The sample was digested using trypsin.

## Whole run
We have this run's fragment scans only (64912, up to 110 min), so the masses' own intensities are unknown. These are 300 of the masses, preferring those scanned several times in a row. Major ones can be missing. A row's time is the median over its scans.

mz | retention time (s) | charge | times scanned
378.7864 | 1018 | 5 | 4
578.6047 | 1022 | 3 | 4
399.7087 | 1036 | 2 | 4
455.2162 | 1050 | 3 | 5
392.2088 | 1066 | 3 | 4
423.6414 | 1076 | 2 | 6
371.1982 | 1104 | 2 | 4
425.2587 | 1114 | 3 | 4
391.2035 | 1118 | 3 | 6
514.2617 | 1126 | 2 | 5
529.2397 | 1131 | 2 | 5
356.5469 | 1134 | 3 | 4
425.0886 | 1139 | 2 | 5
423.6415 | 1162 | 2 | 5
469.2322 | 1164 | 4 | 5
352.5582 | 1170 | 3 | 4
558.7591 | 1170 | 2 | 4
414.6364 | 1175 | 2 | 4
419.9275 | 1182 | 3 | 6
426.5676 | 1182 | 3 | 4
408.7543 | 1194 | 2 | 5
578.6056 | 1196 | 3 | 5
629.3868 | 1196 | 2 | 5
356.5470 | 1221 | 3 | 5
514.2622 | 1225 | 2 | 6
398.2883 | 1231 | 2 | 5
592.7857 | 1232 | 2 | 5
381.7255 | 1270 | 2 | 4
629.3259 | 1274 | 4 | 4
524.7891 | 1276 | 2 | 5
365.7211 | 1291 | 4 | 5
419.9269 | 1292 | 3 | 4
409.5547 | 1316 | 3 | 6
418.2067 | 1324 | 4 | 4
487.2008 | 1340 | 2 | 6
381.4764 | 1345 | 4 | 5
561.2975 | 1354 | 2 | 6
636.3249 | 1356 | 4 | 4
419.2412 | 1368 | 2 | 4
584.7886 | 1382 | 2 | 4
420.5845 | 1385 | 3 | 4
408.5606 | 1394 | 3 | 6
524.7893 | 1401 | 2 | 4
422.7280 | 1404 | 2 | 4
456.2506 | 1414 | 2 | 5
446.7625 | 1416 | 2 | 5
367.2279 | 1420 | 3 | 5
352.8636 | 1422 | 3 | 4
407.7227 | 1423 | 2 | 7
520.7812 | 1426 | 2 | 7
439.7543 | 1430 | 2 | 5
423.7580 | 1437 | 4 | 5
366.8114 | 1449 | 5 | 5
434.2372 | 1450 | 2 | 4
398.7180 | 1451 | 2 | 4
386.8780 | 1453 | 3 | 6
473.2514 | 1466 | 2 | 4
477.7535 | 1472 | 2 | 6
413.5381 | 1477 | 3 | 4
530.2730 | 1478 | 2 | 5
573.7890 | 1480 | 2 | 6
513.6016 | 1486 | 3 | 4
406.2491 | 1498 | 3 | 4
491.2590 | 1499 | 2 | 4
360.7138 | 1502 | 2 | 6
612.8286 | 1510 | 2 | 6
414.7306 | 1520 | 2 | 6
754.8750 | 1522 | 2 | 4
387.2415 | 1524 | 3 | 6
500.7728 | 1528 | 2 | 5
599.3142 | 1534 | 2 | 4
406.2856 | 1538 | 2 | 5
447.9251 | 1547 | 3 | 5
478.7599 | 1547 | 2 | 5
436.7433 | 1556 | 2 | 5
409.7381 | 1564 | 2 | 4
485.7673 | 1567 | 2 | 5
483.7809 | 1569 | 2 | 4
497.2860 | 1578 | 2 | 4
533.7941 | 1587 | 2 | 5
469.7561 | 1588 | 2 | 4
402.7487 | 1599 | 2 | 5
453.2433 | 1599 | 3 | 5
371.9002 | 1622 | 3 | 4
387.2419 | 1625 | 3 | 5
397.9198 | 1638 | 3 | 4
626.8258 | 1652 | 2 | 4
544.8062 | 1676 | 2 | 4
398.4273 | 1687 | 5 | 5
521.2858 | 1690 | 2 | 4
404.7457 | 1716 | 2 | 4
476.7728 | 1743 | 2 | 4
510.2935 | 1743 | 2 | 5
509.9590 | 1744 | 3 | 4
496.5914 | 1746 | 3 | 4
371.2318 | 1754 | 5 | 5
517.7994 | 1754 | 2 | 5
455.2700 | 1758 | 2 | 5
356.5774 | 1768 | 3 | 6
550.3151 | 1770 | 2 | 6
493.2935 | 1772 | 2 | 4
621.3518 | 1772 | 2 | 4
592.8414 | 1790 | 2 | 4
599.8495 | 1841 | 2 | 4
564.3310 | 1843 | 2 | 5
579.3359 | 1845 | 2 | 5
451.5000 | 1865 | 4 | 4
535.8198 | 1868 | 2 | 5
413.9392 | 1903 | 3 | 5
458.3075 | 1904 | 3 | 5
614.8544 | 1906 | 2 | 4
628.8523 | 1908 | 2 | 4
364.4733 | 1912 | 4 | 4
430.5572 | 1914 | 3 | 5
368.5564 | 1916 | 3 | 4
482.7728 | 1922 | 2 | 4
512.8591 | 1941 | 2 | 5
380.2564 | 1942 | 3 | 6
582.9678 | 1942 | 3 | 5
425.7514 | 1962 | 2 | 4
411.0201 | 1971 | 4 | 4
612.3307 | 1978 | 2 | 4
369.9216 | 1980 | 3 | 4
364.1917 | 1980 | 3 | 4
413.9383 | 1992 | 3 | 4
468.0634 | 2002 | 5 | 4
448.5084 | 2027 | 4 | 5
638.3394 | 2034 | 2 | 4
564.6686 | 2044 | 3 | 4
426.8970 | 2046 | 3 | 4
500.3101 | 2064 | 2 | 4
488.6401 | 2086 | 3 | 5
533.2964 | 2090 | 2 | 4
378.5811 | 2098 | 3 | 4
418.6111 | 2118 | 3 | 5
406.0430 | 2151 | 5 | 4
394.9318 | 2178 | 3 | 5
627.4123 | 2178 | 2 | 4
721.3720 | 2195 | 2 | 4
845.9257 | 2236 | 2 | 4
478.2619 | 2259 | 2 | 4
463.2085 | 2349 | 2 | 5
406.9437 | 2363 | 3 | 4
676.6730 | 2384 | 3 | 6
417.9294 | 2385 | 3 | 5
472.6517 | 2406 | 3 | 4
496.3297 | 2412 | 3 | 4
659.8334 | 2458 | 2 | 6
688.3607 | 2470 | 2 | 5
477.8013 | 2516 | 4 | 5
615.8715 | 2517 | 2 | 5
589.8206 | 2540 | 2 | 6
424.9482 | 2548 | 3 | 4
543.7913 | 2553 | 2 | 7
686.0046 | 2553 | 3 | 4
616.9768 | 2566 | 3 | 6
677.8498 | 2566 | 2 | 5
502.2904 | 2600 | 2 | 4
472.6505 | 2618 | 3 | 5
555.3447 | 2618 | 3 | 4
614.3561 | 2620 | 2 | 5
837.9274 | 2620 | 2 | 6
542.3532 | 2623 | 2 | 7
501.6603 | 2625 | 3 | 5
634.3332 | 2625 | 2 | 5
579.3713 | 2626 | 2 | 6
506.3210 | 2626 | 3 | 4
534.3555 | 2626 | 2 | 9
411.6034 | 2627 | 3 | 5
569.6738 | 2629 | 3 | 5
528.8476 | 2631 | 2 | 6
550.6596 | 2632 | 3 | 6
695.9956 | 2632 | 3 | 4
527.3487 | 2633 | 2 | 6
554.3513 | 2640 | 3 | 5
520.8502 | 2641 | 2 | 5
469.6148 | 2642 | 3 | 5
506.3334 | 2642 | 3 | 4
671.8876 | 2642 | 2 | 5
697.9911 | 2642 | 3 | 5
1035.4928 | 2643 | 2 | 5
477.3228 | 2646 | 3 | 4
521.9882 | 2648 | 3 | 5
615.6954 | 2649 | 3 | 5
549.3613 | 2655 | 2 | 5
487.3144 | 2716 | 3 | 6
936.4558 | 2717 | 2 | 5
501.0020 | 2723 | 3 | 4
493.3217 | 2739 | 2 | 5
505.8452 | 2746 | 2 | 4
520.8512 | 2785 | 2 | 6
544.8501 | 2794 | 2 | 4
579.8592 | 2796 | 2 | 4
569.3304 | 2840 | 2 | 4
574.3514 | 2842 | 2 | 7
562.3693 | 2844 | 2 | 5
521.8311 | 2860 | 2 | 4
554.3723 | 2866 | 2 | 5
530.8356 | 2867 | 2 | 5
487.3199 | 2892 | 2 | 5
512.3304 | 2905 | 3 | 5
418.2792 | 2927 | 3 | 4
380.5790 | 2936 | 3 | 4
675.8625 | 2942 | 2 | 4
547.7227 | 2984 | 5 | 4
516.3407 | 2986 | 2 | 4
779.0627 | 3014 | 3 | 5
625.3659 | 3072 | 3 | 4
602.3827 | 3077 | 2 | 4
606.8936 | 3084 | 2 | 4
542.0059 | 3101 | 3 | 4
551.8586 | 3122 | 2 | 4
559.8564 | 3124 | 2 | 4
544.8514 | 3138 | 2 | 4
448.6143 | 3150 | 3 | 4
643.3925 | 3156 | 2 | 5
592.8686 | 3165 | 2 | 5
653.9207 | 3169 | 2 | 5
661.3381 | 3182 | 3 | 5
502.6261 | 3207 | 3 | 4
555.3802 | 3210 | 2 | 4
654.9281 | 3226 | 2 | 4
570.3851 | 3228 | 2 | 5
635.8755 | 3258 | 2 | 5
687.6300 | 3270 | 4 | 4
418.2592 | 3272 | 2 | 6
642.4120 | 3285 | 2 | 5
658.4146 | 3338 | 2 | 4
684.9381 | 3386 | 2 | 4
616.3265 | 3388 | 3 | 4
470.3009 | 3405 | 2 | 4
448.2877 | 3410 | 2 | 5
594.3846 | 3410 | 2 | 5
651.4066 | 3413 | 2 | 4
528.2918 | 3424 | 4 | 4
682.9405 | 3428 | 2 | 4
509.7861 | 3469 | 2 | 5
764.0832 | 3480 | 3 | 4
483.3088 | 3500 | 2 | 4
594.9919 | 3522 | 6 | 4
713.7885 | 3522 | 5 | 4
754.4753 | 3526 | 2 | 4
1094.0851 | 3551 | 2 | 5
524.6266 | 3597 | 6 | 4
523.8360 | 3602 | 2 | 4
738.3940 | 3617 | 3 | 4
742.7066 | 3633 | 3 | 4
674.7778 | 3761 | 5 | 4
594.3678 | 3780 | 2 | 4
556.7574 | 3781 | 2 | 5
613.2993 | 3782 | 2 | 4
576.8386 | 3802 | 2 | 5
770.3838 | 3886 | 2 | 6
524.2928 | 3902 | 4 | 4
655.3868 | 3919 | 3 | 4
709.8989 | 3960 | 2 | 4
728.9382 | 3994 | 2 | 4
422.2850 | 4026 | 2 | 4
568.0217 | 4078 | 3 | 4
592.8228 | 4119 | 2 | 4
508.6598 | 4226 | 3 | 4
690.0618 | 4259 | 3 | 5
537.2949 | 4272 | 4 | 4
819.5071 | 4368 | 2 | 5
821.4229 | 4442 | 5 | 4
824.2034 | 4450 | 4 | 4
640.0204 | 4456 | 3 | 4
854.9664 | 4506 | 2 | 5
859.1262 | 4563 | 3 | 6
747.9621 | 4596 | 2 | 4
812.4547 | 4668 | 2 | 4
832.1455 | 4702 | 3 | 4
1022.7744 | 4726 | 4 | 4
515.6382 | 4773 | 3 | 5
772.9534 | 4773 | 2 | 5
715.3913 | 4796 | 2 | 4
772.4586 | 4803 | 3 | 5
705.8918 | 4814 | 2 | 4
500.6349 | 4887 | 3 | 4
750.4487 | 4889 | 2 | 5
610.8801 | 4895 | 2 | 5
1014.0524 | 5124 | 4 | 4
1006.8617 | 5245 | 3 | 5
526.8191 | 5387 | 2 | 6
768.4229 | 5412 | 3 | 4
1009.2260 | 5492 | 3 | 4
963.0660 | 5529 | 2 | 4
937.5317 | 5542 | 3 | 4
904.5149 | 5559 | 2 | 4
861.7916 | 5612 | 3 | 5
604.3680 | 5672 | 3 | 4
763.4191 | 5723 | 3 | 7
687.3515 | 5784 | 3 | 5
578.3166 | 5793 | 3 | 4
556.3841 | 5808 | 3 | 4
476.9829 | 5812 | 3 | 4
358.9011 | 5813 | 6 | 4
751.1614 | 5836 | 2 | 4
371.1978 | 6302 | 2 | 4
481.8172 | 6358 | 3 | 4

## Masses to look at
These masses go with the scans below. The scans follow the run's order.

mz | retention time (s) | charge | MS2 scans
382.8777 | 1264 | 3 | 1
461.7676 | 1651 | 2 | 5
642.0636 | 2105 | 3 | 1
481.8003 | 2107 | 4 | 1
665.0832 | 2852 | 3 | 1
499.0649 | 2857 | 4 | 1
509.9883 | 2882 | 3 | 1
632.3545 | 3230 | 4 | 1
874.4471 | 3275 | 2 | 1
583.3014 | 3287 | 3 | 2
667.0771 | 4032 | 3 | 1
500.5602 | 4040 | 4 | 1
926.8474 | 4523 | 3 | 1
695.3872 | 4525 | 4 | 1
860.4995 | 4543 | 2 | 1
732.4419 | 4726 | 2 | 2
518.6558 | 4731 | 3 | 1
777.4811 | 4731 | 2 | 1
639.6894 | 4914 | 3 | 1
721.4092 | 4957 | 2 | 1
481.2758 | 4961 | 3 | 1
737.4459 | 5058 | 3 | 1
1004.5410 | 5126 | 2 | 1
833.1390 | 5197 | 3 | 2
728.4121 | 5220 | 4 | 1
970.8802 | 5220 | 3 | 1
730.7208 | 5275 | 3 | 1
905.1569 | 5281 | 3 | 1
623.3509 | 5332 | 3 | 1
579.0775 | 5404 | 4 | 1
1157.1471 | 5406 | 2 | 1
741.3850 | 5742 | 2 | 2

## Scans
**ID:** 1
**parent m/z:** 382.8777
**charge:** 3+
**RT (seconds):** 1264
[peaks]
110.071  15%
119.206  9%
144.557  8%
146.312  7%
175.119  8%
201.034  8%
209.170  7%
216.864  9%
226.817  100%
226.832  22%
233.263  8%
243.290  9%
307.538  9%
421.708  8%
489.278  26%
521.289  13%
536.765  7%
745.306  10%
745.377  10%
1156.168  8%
Candidates, best first:
  [+304.2071]-TDHSNIR: 0.95
What each peak is:
- y4+, 489.278
- imm(H), 110.071
- b2+, 521.289
- b4+, 745.377
- y1+, 175.119
- b5-NH3++, 421.708

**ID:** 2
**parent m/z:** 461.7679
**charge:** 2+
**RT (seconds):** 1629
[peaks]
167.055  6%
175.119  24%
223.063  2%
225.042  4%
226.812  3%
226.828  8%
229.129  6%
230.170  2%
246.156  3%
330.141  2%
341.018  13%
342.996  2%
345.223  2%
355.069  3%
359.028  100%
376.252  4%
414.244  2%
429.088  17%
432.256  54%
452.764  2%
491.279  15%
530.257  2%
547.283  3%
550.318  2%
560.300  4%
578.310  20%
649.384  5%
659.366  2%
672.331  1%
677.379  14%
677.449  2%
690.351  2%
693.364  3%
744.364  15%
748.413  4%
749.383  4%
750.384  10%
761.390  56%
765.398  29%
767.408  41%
Candidates, best first: no confident match

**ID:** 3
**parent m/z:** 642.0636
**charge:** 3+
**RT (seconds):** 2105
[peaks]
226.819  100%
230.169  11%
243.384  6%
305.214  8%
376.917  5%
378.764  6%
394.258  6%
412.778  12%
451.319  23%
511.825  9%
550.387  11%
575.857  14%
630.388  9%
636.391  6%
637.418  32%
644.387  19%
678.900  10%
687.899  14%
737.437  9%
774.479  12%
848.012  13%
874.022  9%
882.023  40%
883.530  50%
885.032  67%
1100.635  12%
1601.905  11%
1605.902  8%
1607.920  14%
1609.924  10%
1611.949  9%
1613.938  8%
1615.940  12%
Candidates, best first:
  [+304.2071]-SK[+304.2071]PTQHSVK[+304.2071]: 0.99
What each peak is:
- y3+, 637.418
- y1+, 451.319
- b6++, 644.387
- b5++, 575.857
- b7++, 687.899
- y7+, 1100.635
- b2++, 412.778
- y4+, 774.479
- y2+, 550.387
- b7-H2O++, 678.900
- b8++, 737.437
- b4++, 511.825
- intact tag, 305.214
- precursor-NH3+++, 636.391

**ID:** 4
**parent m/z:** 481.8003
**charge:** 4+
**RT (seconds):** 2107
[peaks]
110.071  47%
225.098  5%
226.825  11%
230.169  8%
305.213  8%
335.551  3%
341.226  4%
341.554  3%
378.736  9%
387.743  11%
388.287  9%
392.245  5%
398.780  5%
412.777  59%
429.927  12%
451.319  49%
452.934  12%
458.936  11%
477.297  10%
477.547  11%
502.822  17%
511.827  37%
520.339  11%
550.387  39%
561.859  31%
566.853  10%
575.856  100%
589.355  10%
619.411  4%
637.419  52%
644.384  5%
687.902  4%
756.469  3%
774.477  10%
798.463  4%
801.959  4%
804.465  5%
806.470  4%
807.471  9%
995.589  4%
The same neutral mass as scan 3, in a different charge state and at about the same time. The peaks in common include scan 3's b4++, b5++, b6++, b7++, y1+, y2+, y3+ and y4+.
Candidates, best first:
  [+304.2071]-SK[+304.2071]PTQHSVK[+304.2071]: 0.99
What each peak is:
- b5++, 575.856
- b2++, 412.777
- y3+, 637.419
- y1+, 451.319
- imm(H), 110.071
- y2+, 550.387
- b4++, 511.827
- b4-H2O++, 502.822
- b6+++, 429.927
- y4++, 387.743
- b7+++, 458.936
- precursor-NH3++++, 477.547
- precursor-H2O++++, 477.297
- y4+, 774.477
- b5-H2O++, 566.853
- y4-H2O++, 378.736
- intact tag, 305.213
- b1+, 392.245
- HS internal, 225.098
- b6++, 644.384
- y3-H2O+, 619.411
- b7++, 687.902
- y4-H2O+, 756.469

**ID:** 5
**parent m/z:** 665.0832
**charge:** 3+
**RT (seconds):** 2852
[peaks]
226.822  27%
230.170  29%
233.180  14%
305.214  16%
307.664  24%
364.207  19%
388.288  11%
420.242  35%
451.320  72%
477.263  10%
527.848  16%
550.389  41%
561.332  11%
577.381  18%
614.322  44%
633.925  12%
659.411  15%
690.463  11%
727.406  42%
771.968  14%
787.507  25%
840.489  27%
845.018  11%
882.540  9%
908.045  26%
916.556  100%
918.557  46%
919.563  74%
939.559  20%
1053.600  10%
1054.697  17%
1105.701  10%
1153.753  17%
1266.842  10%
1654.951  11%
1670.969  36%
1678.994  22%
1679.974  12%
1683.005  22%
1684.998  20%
Candidates, best first:
  [+304.2071]-DGHLIVNGK[+304.2071]K[+304.2071]: 0.99
What each peak is:
- y1+, 451.320
- b3+, 614.322
- b4+, 727.406
- b1+, 420.242
- b5+, 840.489
- y9++, 787.507
- b3++, 307.664
- b6+, 939.559
- b4++, 364.207
- y5++, 577.381
- y4+, 1054.697
- y5+, 1153.753
- y4++, 527.848
- intact tag, 305.214
- precursor-NH3+++, 659.411
- b9++, 771.968
- y6++, 633.925
- y7++, 690.463
- b7+, 1053.600
- y6+, 1266.842
- b2+, 477.263

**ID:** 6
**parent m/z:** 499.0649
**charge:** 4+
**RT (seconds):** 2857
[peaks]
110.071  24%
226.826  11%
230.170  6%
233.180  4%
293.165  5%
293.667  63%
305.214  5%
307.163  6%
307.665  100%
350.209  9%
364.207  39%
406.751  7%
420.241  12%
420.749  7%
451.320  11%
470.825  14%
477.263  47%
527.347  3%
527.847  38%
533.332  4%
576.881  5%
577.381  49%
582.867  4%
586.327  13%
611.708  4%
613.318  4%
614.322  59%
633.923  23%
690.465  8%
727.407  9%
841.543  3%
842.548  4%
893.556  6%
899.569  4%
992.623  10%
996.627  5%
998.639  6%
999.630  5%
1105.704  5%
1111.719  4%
Same neutral mass as scan 5, at another charge and at about the same time. Shared peaks include that scan's b3++, b4+, b4++, y1+, y4++, y5++, y6++ and y7++.
Candidates, best first:
  [+304.2071]-DGHLIVNGK[+304.2071]K[+304.2071]: 0.99
What each peak is:
- b3++, 307.665
- b3+, 614.322
- y5++, 577.381
- b2+, 477.263
- b4++, 364.207
- y4++, 527.847
- imm(H), 110.071
- y6++, 633.923
- y3++, 470.825
- a3+, 586.327
- b1+, 420.241
- y1+, 451.320
- b4+, 727.407
- y7++, 690.465
- b5++, 420.749
- intact tag, 305.214

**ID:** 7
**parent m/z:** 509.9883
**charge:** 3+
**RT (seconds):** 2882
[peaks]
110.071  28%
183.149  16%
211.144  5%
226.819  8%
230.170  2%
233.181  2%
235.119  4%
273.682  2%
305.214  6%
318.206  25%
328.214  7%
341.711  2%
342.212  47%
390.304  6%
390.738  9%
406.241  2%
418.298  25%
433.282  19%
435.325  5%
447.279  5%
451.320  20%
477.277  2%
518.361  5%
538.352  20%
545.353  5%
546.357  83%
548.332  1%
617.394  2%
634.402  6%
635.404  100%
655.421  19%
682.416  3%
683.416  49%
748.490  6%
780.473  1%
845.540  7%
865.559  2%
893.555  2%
Candidates, best first:
  [+304.2071]-IQHPLPSK[+304.2071]: 0.99
What each peak is:
- y3+, 635.404
- b2+, 546.357
- b3+, 683.416
- b3++, 342.212
- imm(H), 110.071
- y3++, 318.206
- b1+, 418.298
- y2+, 538.352
- y1+, 451.320
- a3+, 655.421
- PL-CO internal, 183.149
- b4++, 390.738
- y5+, 845.540
- intact tag, 305.214
- a1+, 390.304
- y4+, 748.490
- b5++, 447.279
- a2+, 518.361
- PL internal, 211.144
- HP internal, 235.119
- y3-H2O+, 617.394
- a5+, 865.559
- b5+, 893.555
- b4+, 780.473

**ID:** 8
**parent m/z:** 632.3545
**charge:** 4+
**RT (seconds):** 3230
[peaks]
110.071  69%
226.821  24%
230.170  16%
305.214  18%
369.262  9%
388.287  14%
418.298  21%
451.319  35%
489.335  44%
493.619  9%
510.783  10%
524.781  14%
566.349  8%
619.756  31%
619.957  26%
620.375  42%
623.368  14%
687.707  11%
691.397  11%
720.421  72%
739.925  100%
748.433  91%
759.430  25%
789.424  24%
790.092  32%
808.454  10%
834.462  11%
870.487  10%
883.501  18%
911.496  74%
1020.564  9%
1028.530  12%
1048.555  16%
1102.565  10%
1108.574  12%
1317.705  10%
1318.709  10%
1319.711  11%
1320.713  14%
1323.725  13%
Candidates, best first:
  [+304.2071]-LAMQYHPDK[+304.2071]NPGDK[+304.2071]: 0.99
What each peak is:
- y8++, 739.925
- b4+, 748.433
- b5+, 911.496
- y4+, 720.421
- imm(H), 110.071
- b2+, 489.335
- b3+, 620.375
- y1+, 451.319
- PDK[+304.2071]N internal, 759.430
- b1+, 418.298
- a5+, 883.501
- intact tag, 305.214
- b6+, 1048.555
- y3+, 623.368
- b6++, 524.781
- y7++, 691.397
- y5+, 834.462
- y9++, 808.454
- y8+++, 493.619
- a6+, 1020.564
- y2+, 566.349

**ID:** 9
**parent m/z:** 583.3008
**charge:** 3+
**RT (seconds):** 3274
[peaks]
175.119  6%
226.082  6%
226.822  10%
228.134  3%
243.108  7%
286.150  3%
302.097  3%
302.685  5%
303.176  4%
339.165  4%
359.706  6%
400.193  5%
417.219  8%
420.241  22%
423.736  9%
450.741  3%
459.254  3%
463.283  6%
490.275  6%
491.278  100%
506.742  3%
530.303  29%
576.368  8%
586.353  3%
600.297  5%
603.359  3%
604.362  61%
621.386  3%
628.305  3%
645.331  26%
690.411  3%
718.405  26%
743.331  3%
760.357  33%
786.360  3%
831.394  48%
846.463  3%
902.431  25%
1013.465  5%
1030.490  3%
Candidates, best first:
  [+304.2071]-DALNQAADDLNQR: 0.99
What each peak is:
- b2+, 491.278
- b3+, 604.362
- y7+, 831.394
- y6+, 760.357
- y4+, 530.303
- b4+, 718.405
- y5+, 645.331
- y8+, 902.431
- b1+, 420.241
- a3+, 576.368
- y3+, 417.219
- NQ internal, 243.108
- y1+, 175.119
- a2+, 463.283
- y3-NH3+, 400.193
- y9-NH3+, 1013.465
- y2+, 303.176
- y2-NH3+, 286.150
- y9+, 1030.490
- b5+, 846.463
- LN internal, 228.134
- y9-H2O++, 506.742
- ADD internal, 302.097
- a4+, 690.411
- y6-NH3+, 743.331
- y5-NH3+, 628.305
- b3-H2O+, 586.353

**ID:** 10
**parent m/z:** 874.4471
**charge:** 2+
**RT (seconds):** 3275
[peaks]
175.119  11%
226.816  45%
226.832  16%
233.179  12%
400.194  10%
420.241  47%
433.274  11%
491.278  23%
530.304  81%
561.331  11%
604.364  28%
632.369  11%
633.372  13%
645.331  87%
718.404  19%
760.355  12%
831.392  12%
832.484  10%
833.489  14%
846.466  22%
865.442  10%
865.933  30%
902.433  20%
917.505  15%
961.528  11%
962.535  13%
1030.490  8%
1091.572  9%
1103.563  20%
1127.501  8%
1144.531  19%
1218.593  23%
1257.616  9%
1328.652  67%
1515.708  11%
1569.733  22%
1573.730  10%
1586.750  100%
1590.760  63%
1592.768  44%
The same neutral mass as scan 9, at another charge and at about the same time. The peaks in common include scan 9's b5+, y1+, y4+, y5+, y6+, y7+, y8+ and y9+.
Candidates, best first:
  [+304.2071]-DALNQAADDLNQR: 0.99
What each peak is:
- y5+, 645.331
- y4+, 530.304
- y12+, 1328.652
- b1+, 420.241
- precursor-NH3++, 865.933
- b3+, 604.364
- b2+, 491.278
- b9+, 1218.593
- b5+, 846.466
- b8+, 1103.563
- y8+, 902.433
- y10+, 1144.531
- b4+, 718.404
- b6+, 917.505
- y7+, 831.392
- y6+, 760.355
- y1+, 175.119
- precursor-H2O++, 865.442
- y3-NH3+, 400.194
- y11+, 1257.616
- y9+, 1030.490
- y10-NH3+, 1127.501

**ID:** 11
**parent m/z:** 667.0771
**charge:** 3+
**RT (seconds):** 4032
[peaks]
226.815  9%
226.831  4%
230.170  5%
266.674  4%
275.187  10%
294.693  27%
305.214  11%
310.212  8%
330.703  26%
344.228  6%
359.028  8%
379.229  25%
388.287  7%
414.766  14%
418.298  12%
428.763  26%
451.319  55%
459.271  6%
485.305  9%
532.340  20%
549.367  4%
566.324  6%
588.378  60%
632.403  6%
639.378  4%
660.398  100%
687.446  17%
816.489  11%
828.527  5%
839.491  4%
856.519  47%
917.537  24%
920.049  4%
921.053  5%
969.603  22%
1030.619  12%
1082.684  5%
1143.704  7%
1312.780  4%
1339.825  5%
Candidates, best first:
  [+304.2071]-LNQPVIITEVHK[+304.2071]: 0.99
What each peak is:
- b3+, 660.398
- y2+, 588.378
- y1+, 451.319
- b5+, 856.519
- y2++, 294.693
- y5+, 917.537
- b6+, 969.603
- b2+, 532.340
- y3+, 687.446
- y6+, 1030.619
- b1+, 418.298
- intact tag, 305.214
- y4+, 816.489
- PVI internal, 310.212
- y7+, 1143.704
- y5++, 459.271
- a3+, 632.403
- y3++, 344.228
- y9+, 1339.825
- a5+, 828.527
- b7+, 1082.684
- b9+, 1312.780
- b5-NH3+, 839.491

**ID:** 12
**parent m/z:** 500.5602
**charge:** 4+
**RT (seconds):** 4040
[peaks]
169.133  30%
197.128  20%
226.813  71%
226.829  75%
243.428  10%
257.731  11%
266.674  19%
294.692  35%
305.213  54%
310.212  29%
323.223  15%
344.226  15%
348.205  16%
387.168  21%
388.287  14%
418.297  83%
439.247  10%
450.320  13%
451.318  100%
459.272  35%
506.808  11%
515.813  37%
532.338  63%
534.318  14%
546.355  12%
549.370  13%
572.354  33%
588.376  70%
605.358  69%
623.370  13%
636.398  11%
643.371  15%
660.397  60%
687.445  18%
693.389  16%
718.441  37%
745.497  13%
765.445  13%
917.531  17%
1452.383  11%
Same neutral mass as scan 11, at another charge and at about the same time. The peaks in common include that scan's b3+, y1+, y2+, y2++, y3+, y3++, y5+ and y5++.
Candidates, best first:
  [+304.2071]-LNQPVIITEVHK[+304.2071]: 0.99
What each peak is:
- y1+, 451.318
- b1+, 418.297
- y2+, 588.376
- b2+, 532.338
- b3+, 660.397
- intact tag, 305.213
- y6++, 515.813
- y2++, 294.692
- y5++, 459.272
- y7++, 572.354
- PV-CO internal, 169.133
- PVI internal, 310.212
- PV internal, 197.128
- y3+, 687.445
- y5+, 917.531
- y3++, 344.226
- b3-NH3+, 643.371
- y6-H2O++, 506.808

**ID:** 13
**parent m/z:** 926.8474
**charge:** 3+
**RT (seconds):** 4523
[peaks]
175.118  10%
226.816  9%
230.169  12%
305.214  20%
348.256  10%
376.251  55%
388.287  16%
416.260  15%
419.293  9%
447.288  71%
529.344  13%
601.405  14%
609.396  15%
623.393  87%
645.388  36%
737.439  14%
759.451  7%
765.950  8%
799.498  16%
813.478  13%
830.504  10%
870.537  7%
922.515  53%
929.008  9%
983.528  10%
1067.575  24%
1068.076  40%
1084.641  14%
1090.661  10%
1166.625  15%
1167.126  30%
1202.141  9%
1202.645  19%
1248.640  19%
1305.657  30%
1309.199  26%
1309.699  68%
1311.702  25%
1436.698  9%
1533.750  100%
Candidates, best first:
  [+304.2071]-AAPTPAK[+304.2071]PMGPNDYMVIGLAR: 0.99
What each peak is:
- y14+, 1533.750
- b7++, 623.393
- b2+, 447.288
- b1+, 376.251
- y8+, 922.515
- y17++ isotope, 1068.076
- b4+, 645.388
- y19++ isotope, 1167.126
- y12+, 1305.657
- y17++, 1067.575
- intact tag, 305.214
- y11+, 1248.640
- y20++ isotope, 1202.645
- PTPAK[+304.2071] internal, 799.498
- y19++, 1166.625
- y4+, 416.260
- b9++, 737.439
- b6+, 813.478
- y5+, 529.344
- a1+, 348.256
- y1+, 175.118
- y15++, 983.528
- a2+, 419.293
- y13+, 1436.698
- y20++, 1202.141
- b13++, 929.008
- b10++, 765.950
- y7+, 759.451

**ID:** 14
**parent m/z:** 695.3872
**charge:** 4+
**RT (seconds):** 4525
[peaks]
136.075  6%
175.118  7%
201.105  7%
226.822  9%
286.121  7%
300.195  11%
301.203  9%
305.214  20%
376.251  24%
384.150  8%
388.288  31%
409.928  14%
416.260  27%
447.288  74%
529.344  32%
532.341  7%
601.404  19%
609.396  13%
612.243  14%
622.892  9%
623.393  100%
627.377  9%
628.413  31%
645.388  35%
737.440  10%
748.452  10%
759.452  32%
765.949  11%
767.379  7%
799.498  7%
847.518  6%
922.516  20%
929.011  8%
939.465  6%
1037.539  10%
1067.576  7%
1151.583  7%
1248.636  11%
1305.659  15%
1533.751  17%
The same neutral mass as scan 13, in a different charge state and at about the same time. Shared peaks include scan 13's y4+, y5+, y7+, y8+, y11+, y12+, y14+ and y17++.
Candidates, best first:
  [+304.2071]-AAPTPAK[+304.2071]PMGPNDYMVIGLAR: 0.99
What each peak is:
- b7++, 623.393
- b2+, 447.288
- b4+, 645.388
- y5+, 529.344
- y7+, 759.452
- y6+, 628.413
- y4+, 416.260
- b1+, 376.251
- intact tag, 305.214
- y8+, 922.516
- y14+, 1533.751
- y12+, 1305.659
- PMGPND internal, 612.243
- b10++, 765.949
- y11+, 1248.636
- b9++, 737.440
- y9+, 1037.539
- b4-H2O+, 627.377
- GPND internal, 384.150
- b13++, 929.011
- y10+, 1151.583
- y1+, 175.118
- PTPAK[+304.2071] internal, 799.498
- PMG internal, 286.121
- y14++, 767.379
- y17++, 1067.576
- imm(Y), 136.075

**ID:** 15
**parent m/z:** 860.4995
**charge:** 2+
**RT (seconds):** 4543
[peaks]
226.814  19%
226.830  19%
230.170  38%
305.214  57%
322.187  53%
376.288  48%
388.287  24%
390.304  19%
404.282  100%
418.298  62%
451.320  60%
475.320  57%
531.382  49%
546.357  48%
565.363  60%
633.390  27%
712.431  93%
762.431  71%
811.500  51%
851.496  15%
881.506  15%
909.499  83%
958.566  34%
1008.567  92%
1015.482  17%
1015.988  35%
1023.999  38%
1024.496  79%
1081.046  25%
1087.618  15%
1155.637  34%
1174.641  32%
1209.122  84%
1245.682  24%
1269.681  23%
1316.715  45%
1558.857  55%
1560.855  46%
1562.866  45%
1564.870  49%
Candidates, best first:
  [+304.2071]-VAASEFVFNK[+304.2071]: 0.99
What each peak is:
- b1+, 404.282
- y3+, 712.431
- b7+, 1008.567
- b6+, 909.499
- b5+, 762.431
- y2+, 565.363
- y1+, 451.320
- b2+, 475.320
- intact tag, 305.214
- y4+, 811.500
- a1+, 376.288
- b3+, 546.357
- y9+, 1316.715
- y5+, 958.566
- b8+, 1155.637
- y7+, 1174.641
- b4+, 633.390
- y8+, 1245.682
- b9+, 1269.681
- y6+, 1087.618
- precursor-H2O++, 851.496
- a6+, 881.506

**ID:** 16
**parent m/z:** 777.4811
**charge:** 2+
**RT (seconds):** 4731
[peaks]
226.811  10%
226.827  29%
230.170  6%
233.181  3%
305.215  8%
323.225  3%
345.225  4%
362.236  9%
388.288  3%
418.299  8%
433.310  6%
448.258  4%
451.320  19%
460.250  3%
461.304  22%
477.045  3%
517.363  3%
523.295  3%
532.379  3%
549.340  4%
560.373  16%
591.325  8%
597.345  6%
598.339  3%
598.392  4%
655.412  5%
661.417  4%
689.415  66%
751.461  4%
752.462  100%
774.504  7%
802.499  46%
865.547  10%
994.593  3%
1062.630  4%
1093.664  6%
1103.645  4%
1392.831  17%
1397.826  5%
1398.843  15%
Candidates, best first:
  [+304.2071]-GVVEIPGFK[+304.2071]: 0.99
What each peak is:
- y4+, 752.462
- b4+, 689.415
- b5+, 802.499
- b2+, 461.304
- y1+, 451.320
- b3+, 560.373
- y5+, 865.547
- b1+, 362.236
- intact tag, 305.215
- a5+, 774.504
- a2+, 433.310
- y7+, 1093.664
- y3+, 655.412
- y2+, 598.392
- a4+, 661.417
- b8+, 1103.645
- a3+, 532.379
- y6+, 994.593

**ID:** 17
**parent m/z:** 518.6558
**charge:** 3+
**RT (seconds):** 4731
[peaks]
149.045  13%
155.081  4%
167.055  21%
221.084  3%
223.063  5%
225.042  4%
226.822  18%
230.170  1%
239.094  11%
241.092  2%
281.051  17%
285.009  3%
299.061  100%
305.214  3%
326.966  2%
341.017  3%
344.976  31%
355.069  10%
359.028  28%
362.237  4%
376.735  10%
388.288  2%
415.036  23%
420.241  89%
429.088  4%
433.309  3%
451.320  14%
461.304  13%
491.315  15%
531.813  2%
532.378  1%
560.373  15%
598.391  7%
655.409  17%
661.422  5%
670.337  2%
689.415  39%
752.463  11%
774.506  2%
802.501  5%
Same neutral mass as scan 16, at another charge and at about the same time. Shared peaks include scan 16's b2+, b3+, b4+, b5+, y1+, y2+, y3+ and y4+.
Candidates, best first:
  [+304.2071]-GVVEIPGFK[+304.2071]: 0.99
What each peak is:
- b4+, 689.415
- y3+, 655.409
- b3+, 560.373
- y1+, 451.320
- b2+, 461.304
- y4+, 752.463
- y4++, 376.735
- y2+, 598.391
- a4+, 661.422
- b5+, 802.501
- b1+, 362.237
- a2+, 433.309
- intact tag, 305.214
- a5+, 774.506
- a3+, 532.378

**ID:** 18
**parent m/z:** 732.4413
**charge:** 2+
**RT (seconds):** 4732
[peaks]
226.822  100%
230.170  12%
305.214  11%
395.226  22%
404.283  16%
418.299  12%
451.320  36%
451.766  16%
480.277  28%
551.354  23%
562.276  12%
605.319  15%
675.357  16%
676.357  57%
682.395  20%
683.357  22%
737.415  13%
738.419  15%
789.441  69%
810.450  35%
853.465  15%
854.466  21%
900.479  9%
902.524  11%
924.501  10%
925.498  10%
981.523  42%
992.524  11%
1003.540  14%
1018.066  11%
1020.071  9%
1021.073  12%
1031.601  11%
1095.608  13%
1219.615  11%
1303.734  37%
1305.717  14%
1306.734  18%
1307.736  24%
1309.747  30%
Candidates, best first:
  [+304.2071]-GFIDYIK[+304.2071]: 0.50
What each peak is:
- y1+, 451.320
- b4+, 737.415
- intact tag, 305.214
- b5+, 900.479
Probably co-isolated: [+304.2071]-VFMQPASEGTGIIAGGAMR, charge 3, m/z 733.05; its peaks: b2+ 551.354, y6+ 562.276, y7+ 675.357, b3+ 682.395, b4+ 810.450, y11+ 1003.540, y13+ 1219.615

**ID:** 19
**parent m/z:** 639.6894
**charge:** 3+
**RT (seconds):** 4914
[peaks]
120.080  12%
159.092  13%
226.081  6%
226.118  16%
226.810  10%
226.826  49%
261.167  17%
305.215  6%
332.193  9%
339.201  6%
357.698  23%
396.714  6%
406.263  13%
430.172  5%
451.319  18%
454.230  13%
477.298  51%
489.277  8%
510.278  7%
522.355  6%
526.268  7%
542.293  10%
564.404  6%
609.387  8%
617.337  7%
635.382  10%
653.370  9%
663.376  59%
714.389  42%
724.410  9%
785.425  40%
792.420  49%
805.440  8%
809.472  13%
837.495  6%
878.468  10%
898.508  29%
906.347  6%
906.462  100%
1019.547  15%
Candidates, best first: no peptide assigned

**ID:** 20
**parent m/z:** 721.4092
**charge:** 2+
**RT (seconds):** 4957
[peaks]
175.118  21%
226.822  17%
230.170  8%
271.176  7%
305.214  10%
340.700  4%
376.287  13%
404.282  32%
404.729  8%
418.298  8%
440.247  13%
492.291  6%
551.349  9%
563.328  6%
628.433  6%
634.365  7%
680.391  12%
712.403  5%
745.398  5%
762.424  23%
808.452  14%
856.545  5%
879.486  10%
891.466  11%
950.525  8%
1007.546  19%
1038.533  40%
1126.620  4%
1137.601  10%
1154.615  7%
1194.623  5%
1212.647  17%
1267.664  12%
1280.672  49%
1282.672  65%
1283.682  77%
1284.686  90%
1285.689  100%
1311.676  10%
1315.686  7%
Candidates, best first:
  [+304.2071]-VFEQAAGFLR: 0.99
What each peak is:
- y9+, 1038.533
- b1+, 404.282
- y7+, 762.424
- y1+, 175.118
- b7+, 1007.546
- b4+, 808.452
- a1+, 376.287
- b3+, 680.391
- y8+, 891.466
- intact tag, 305.214
- b5+, 879.486
- b2+, 551.349
- b6+, 950.525
- b8+, 1154.615
- y2-NH3+, 271.176
- y6+, 634.365
- y5+, 563.328
- y4+, 492.291
- y7-NH3+, 745.398
- precursor-H2O++, 712.403
- a8+, 1126.620

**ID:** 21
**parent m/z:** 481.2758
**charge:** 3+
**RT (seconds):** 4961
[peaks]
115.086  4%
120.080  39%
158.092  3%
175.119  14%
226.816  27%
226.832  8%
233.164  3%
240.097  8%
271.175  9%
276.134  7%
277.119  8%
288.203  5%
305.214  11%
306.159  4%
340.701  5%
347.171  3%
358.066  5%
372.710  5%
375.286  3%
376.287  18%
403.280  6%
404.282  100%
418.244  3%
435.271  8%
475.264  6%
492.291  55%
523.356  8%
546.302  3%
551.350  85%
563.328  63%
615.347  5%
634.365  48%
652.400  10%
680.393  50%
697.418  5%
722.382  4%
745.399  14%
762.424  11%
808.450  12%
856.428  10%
Same neutral mass as scan 20, in a different charge state and at about the same time. The peaks in common include that scan's b2+, b3+, b4+, y1+, y4+, y5+, y6+ and y7+.
Candidates, best first:
  [+304.2071]-VFEQAAGFLR: 0.99
What each peak is:
- b1+, 404.282
- b2+, 551.350
- y5+, 563.328
- y4+, 492.291
- b3+, 680.393
- y6+, 634.365
- imm(F), 120.080
- a1+, 376.287
- y1+, 175.119
- y7-NH3+, 745.399
- b4+, 808.450
- y7+, 762.424
- intact tag, 305.214
- a3+, 652.400
- y2-NH3+, 271.175
- a2+, 523.356
- FE internal, 277.119
- y3+, 435.271
- AGF internal, 276.134
- y2+, 288.203
- y1-NH3+, 158.092
- y3-NH3+, 418.244
- y5-NH3+, 546.302
- AAGF internal, 347.171

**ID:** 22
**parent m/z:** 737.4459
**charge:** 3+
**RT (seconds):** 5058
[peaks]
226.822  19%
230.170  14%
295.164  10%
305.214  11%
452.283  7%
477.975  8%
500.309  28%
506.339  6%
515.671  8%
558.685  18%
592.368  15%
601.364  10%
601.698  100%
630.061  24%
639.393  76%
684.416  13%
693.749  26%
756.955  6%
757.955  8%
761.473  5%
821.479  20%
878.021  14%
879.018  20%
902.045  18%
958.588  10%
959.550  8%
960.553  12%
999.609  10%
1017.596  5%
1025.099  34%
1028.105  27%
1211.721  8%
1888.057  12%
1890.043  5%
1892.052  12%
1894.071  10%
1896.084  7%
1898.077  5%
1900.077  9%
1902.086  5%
Candidates, best first:
  [+304.2071]-FK[+304.2071]DK[+304.2071]IEELYL: 0.90
What each peak is:
- b3++, 500.309
- b7++, 902.045
- intact tag, 305.214
- b8++, 958.588
- b3+, 999.609
- y2+, 295.164
- y7+, 1211.721
- b1+, 452.283

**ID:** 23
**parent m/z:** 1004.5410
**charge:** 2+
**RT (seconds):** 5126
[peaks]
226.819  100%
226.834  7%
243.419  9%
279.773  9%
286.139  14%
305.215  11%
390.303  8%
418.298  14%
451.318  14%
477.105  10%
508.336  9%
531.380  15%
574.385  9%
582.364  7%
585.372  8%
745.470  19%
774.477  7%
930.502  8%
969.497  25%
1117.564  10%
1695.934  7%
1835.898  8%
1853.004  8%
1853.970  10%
Candidates, best first:
  [+304.2071]-ILVDSMDNFSMK[+304.2071]: 0.99
What each peak is:
- b4+, 745.470
- b2+, 531.380
- b1+, 418.298
- y1+, 451.318
- intact tag, 305.215
- a1+, 390.303
- y5+, 930.502
- y2+, 582.364

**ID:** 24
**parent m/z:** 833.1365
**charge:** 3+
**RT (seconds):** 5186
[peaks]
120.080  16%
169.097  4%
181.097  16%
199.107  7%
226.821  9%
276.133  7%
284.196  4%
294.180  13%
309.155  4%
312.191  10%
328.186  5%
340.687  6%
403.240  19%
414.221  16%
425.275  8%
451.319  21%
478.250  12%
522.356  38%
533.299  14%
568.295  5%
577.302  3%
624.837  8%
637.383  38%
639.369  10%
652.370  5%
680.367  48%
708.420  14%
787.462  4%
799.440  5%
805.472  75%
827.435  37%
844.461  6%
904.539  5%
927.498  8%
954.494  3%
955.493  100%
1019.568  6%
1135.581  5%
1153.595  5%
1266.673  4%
Candidates, best first:
  [+304.2071]-GGNFFQPTILVDVPAN[+0.9840]AK[+304.2071]: 0.99
What each peak is:
- b6+, 955.493
- y5+, 805.472
- b4+, 680.367
- y2+, 522.356
- y3+, 637.383
- b5+, 827.435
- y1+, 451.319
- y5++, 403.240
- PT-H2O internal, 181.097
- imm(F), 120.080
- b3+, 533.299
- y4+, 708.420
- PTI-H2O internal, 294.180
- PTI internal, 312.191
- PTILVD internal, 639.369
- a6+, 927.498
- PTIL internal, 425.275
- FQ internal, 276.133
- PT internal, 199.107
- y7+, 1019.568
- b8-H2O+, 1135.581
- b8+, 1153.595
- y6+, 904.539
- a5+, 799.440
- LVD internal, 328.186
- a4+, 652.370
- PA internal, 169.097
- b9+, 1266.673

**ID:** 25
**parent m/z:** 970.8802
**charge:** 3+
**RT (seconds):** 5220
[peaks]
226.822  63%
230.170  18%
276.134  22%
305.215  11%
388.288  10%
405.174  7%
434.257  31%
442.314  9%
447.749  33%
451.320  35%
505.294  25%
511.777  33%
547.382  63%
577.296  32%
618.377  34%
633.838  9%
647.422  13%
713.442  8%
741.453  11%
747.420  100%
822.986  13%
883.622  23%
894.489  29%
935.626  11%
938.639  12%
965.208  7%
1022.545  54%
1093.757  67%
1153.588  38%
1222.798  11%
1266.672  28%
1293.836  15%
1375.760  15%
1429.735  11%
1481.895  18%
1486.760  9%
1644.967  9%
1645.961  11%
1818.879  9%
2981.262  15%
Candidates, best first:
  [+304.2071]-EALEFQMLYGMAEPIK[+304.2071]K[+304.2071]: 0.99
What each peak is:
- b4+, 747.420
- y4+, 1093.757
- y4++, 547.382
- b6+, 1022.545
- b7+, 1153.588
- y1+, 451.320
- b3+, 618.377
- b1+, 434.257
- b5+, 894.489
- b8+, 1266.672
- b2+, 505.294
- y2+, 883.622
- FQ internal, 276.134
- y8+, 1481.895
- y6+, 1293.836
- y9++, 822.986
- y6++, 647.422
- intact tag, 305.215
- y8++, 741.453
- y5+, 1222.798
- b9+, 1429.735
- y9+ isotope, 1645.961
- y2++, 442.314
- y9+, 1644.967
- b10+, 1486.760
- precursor-NH3+++, 965.208
- EFQ internal, 405.174

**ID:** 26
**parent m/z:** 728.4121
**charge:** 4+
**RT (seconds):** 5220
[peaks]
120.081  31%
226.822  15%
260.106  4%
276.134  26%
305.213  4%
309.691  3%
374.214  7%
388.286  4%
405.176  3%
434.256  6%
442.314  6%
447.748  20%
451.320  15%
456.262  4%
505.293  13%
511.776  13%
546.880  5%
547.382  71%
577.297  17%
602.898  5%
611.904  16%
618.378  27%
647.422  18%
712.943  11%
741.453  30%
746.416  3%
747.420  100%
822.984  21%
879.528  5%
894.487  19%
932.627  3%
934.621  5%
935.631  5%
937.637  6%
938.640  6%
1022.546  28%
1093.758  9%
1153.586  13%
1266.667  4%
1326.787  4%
The same neutral mass as scan 25, in a different charge state and at about the same time. Shared peaks include scan 25's b8+, y1+, y2++, y4+, y4++, y6++, y8++ and y9++.
Candidates, best first:
  [+304.2071]-EALEFQMLYGMAEPIK[+304.2071]K[+304.2071]: 0.99
What each peak is:
- b4+, 747.420
- y4++, 547.382
- imm(F), 120.081
- y8++, 741.453
- b6+, 1022.546
- b3+, 618.378
- FQ internal, 276.134
- y9++, 822.984
- b5+, 894.487
- y6++, 647.422
- y5++, 611.904
- y1+, 451.320
- b2+, 505.293
- b7+, 1153.586
- y7++, 712.943
- y4+, 1093.758
- y2++, 442.314
- b1+, 434.256
- y10++, 879.528
- y5-H2O++, 602.898
- QM internal, 260.106
- b8+, 1266.667
- intact tag, 305.213
- EFQ internal, 405.176

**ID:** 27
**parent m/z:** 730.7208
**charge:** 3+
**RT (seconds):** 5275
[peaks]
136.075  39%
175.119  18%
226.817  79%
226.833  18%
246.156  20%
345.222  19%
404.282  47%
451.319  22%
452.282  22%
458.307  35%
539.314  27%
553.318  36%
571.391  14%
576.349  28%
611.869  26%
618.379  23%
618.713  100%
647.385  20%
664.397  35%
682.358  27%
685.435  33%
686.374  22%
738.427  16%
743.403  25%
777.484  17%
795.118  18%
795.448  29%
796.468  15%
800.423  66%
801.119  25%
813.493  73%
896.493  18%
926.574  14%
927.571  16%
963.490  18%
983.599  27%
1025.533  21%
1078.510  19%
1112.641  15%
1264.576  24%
Candidates, best first:
  [+304.2071]-FSFGGYDEGIQNILVAR: 0.99
What each peak is:
- y7+, 813.493
- b5+, 800.423
- imm(Y), 136.075
- y4+, 458.307
- y6+, 685.435
- y9+, 983.599
- b2+, 539.314
- b4+, 743.403
- b9+, 1264.576
- b1+, 452.282
- y2+, 246.156
- y3+, 345.222
- b7+, 1078.510
- y1+, 175.119
- b6+, 963.490
- y8+ isotope, 927.571
- y7-NH3+, 796.468
- y10+, 1112.641
- y5+, 571.391
- y8+, 926.574
Probably co-isolated: [+304.2071]-K[+304.2071]AIDDAAAGK[+304.2071]PFDTSLLETLEGLAHR, charge 5, m/z 731.22; its peaks: y5+ 553.318, y6+ 682.358, y7+ 795.448, y8+ 896.493, y9+ 1025.533

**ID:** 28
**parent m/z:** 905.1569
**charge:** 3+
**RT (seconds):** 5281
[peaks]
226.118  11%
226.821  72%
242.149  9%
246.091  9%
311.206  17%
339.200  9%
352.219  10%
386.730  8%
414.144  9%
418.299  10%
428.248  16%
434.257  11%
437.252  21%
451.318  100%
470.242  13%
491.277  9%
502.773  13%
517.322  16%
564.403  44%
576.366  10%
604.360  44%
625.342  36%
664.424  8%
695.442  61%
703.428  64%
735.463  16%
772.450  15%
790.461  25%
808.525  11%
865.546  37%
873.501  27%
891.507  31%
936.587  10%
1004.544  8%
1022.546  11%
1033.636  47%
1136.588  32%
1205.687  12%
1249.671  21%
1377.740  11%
Candidates, best first:
  [+304.2071]-EGLVSTMNLQMGDPAGLMIK[+304.2071]: 0.99
What each peak is:
- y1+, 451.318
- b4+, 703.428
- y3+, 695.442
- y7+, 1033.636
- y2+, 564.403
- b3+, 604.360
- y5+, 865.546
- b8+, 1136.588
- b6+, 891.507
- b6-H2O+, 873.501
- b5+, 790.461
- b9+, 1249.671
- y7++, 517.322
- b5-H2O+, 772.450
- PAGLM internal, 470.242
- y9+, 1205.687
- PAG internal, 226.118
- b7+, 1022.546
- y4+, 808.525
- b10+, 1377.740
- b1+, 434.257
- y6+, 936.587
- a3+, 576.366
- LQ internal, 242.149
- MN internal, 246.091
- b2+, 491.277
- PAGL internal, 339.200
- b7-H2O+, 1004.544

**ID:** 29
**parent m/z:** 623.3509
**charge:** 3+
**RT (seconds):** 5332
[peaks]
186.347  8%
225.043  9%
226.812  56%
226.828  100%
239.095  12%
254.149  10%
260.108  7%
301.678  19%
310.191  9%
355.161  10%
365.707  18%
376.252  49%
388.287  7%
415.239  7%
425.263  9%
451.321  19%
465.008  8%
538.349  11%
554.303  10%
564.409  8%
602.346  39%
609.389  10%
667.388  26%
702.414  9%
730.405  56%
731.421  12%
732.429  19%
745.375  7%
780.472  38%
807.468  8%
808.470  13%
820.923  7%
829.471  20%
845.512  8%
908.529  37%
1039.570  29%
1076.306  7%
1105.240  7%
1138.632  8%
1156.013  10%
Candidates, best first:
  [+304.2071]-APEQVMQLIEHLR: 0.99
What each peak is:
- b4+, 730.405
- b1+, 376.252
- b3+, 602.346
- y6+, 780.472
- y7+, 908.529
- y8+, 1039.570
- y5+, 667.388
- b5+, 829.471
- y4+, 554.303
- PEQ internal, 355.161
- y3+, 425.263
- a4+, 702.414
- y9+, 1138.632
- MQ internal, 260.108

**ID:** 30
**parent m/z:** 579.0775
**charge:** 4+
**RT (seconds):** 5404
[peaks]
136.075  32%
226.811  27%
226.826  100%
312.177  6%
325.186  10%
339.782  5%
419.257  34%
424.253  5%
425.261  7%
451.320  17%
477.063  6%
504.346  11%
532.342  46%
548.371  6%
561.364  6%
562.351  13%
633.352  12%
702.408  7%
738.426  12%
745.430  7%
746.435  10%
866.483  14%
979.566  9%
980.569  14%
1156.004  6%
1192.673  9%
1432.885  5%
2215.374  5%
Candidates, best first:
  [+304.2071]-NIYTDPLNVLQAELLHR: 0.99
What each peak is:
- b2+, 532.342
- b1+, 419.257
- imm(Y), 136.075
- y7+, 866.483
- y6+, 738.426
- a2+, 504.346
- PLN internal, 325.186
- y8+, 979.566
- y10+, 1192.673
- y3+, 425.261
- y2+, 312.177
- PLNV internal, 424.253

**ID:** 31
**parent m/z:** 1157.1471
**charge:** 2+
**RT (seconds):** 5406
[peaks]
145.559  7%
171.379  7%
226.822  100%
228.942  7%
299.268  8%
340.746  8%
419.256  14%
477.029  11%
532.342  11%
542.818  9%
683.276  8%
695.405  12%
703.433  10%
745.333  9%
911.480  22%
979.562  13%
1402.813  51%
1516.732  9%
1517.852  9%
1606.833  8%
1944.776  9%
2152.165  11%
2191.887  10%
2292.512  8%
The same neutral mass as scan 30, in a different charge state and at about the same time. Recurring here: scan 30's b1+, b2+ and y8+.
Candidates, best first:
  [+304.2071]-NIYTDPLNVLQAELLHR: 0.90
What each peak is:
- y12+, 1402.813
- b5+, 911.480
- b1+, 419.256
- y8+, 979.562
- b3+, 695.405
- b2+, 532.342
- y13+, 1517.852

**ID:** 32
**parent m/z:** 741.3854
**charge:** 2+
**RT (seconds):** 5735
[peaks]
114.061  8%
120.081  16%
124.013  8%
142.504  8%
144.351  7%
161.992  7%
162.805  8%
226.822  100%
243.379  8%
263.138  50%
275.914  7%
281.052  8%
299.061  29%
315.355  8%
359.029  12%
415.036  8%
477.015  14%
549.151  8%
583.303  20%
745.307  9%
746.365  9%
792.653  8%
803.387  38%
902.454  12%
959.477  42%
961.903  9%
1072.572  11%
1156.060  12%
Candidates, best first:
  [+304.2071]-YDYGVGLFPF: 0.99
What each peak is:
- y2+, 263.138
- b6+, 959.477
- b4+, 803.387
- b2+, 583.303
- imm(F), 120.081
- b5+, 902.454
- b3+, 746.365

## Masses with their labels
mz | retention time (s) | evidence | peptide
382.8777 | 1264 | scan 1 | [+304.2071]-TDHSNIR
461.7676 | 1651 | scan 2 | unlabelled
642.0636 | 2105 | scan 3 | [+304.2071]-SK[+304.2071]PTQHSVK[+304.2071]
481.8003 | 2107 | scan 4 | [+304.2071]-SK[+304.2071]PTQHSVK[+304.2071]
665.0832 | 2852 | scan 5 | [+304.2071]-DGHLIVNGK[+304.2071]K[+304.2071]
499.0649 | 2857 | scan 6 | [+304.2071]-DGHLIVNGK[+304.2071]K[+304.2071]
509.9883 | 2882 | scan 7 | [+304.2071]-IQHPLPSK[+304.2071]
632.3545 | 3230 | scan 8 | [+304.2071]-LAMQYHPDK[+304.2071]NPGDK[+304.2071]
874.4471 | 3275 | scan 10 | [+304.2071]-DALNQAADDLNQR
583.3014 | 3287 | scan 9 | [+304.2071]-DALNQAADDLNQR
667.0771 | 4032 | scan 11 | [+304.2071]-LNQPVIITEVHK[+304.2071]
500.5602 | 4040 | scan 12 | [+304.2071]-LNQPVIITEVHK[+304.2071]
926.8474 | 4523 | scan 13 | [+304.2071]-AAPTPAK[+304.2071]PMGPNDYMVIGLAR
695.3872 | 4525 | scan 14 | [+304.2071]-AAPTPAK[+304.2071]PMGPNDYMVIGLAR
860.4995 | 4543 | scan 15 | [+304.2071]-VAASEFVFNK[+304.2071]
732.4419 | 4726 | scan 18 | [+304.2071]-GFIDYIK[+304.2071] (uncertain)
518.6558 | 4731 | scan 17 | [+304.2071]-GVVEIPGFK[+304.2071]
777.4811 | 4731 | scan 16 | [+304.2071]-GVVEIPGFK[+304.2071]
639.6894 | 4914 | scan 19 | unlabelled
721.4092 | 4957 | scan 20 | [+304.2071]-VFEQAAGFLR
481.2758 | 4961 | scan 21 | [+304.2071]-VFEQAAGFLR
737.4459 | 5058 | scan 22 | [+304.2071]-FK[+304.2071]DK[+304.2071]IEELYL
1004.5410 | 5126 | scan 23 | [+304.2071]-ILVDSMDNFSMK[+304.2071]
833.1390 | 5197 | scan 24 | [+304.2071]-GGNFFQPTILVDVPAN[+0.9840]AK[+304.2071]
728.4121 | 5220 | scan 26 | [+304.2071]-EALEFQMLYGMAEPIK[+304.2071]K[+304.2071]
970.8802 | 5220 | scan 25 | [+304.2071]-EALEFQMLYGMAEPIK[+304.2071]K[+304.2071]
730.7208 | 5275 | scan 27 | [+304.2071]-FSFGGYDEGIQNILVAR
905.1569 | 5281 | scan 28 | [+304.2071]-EGLVSTMNLQMGDPAGLMIK[+304.2071]
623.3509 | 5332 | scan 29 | [+304.2071]-APEQVMQLIEHLR
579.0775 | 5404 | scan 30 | [+304.2071]-NIYTDPLNVLQAELLHR
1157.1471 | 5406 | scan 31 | [+304.2071]-NIYTDPLNVLQAELLHR
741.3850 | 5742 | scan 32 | [+304.2071]-YDYGVGLFPF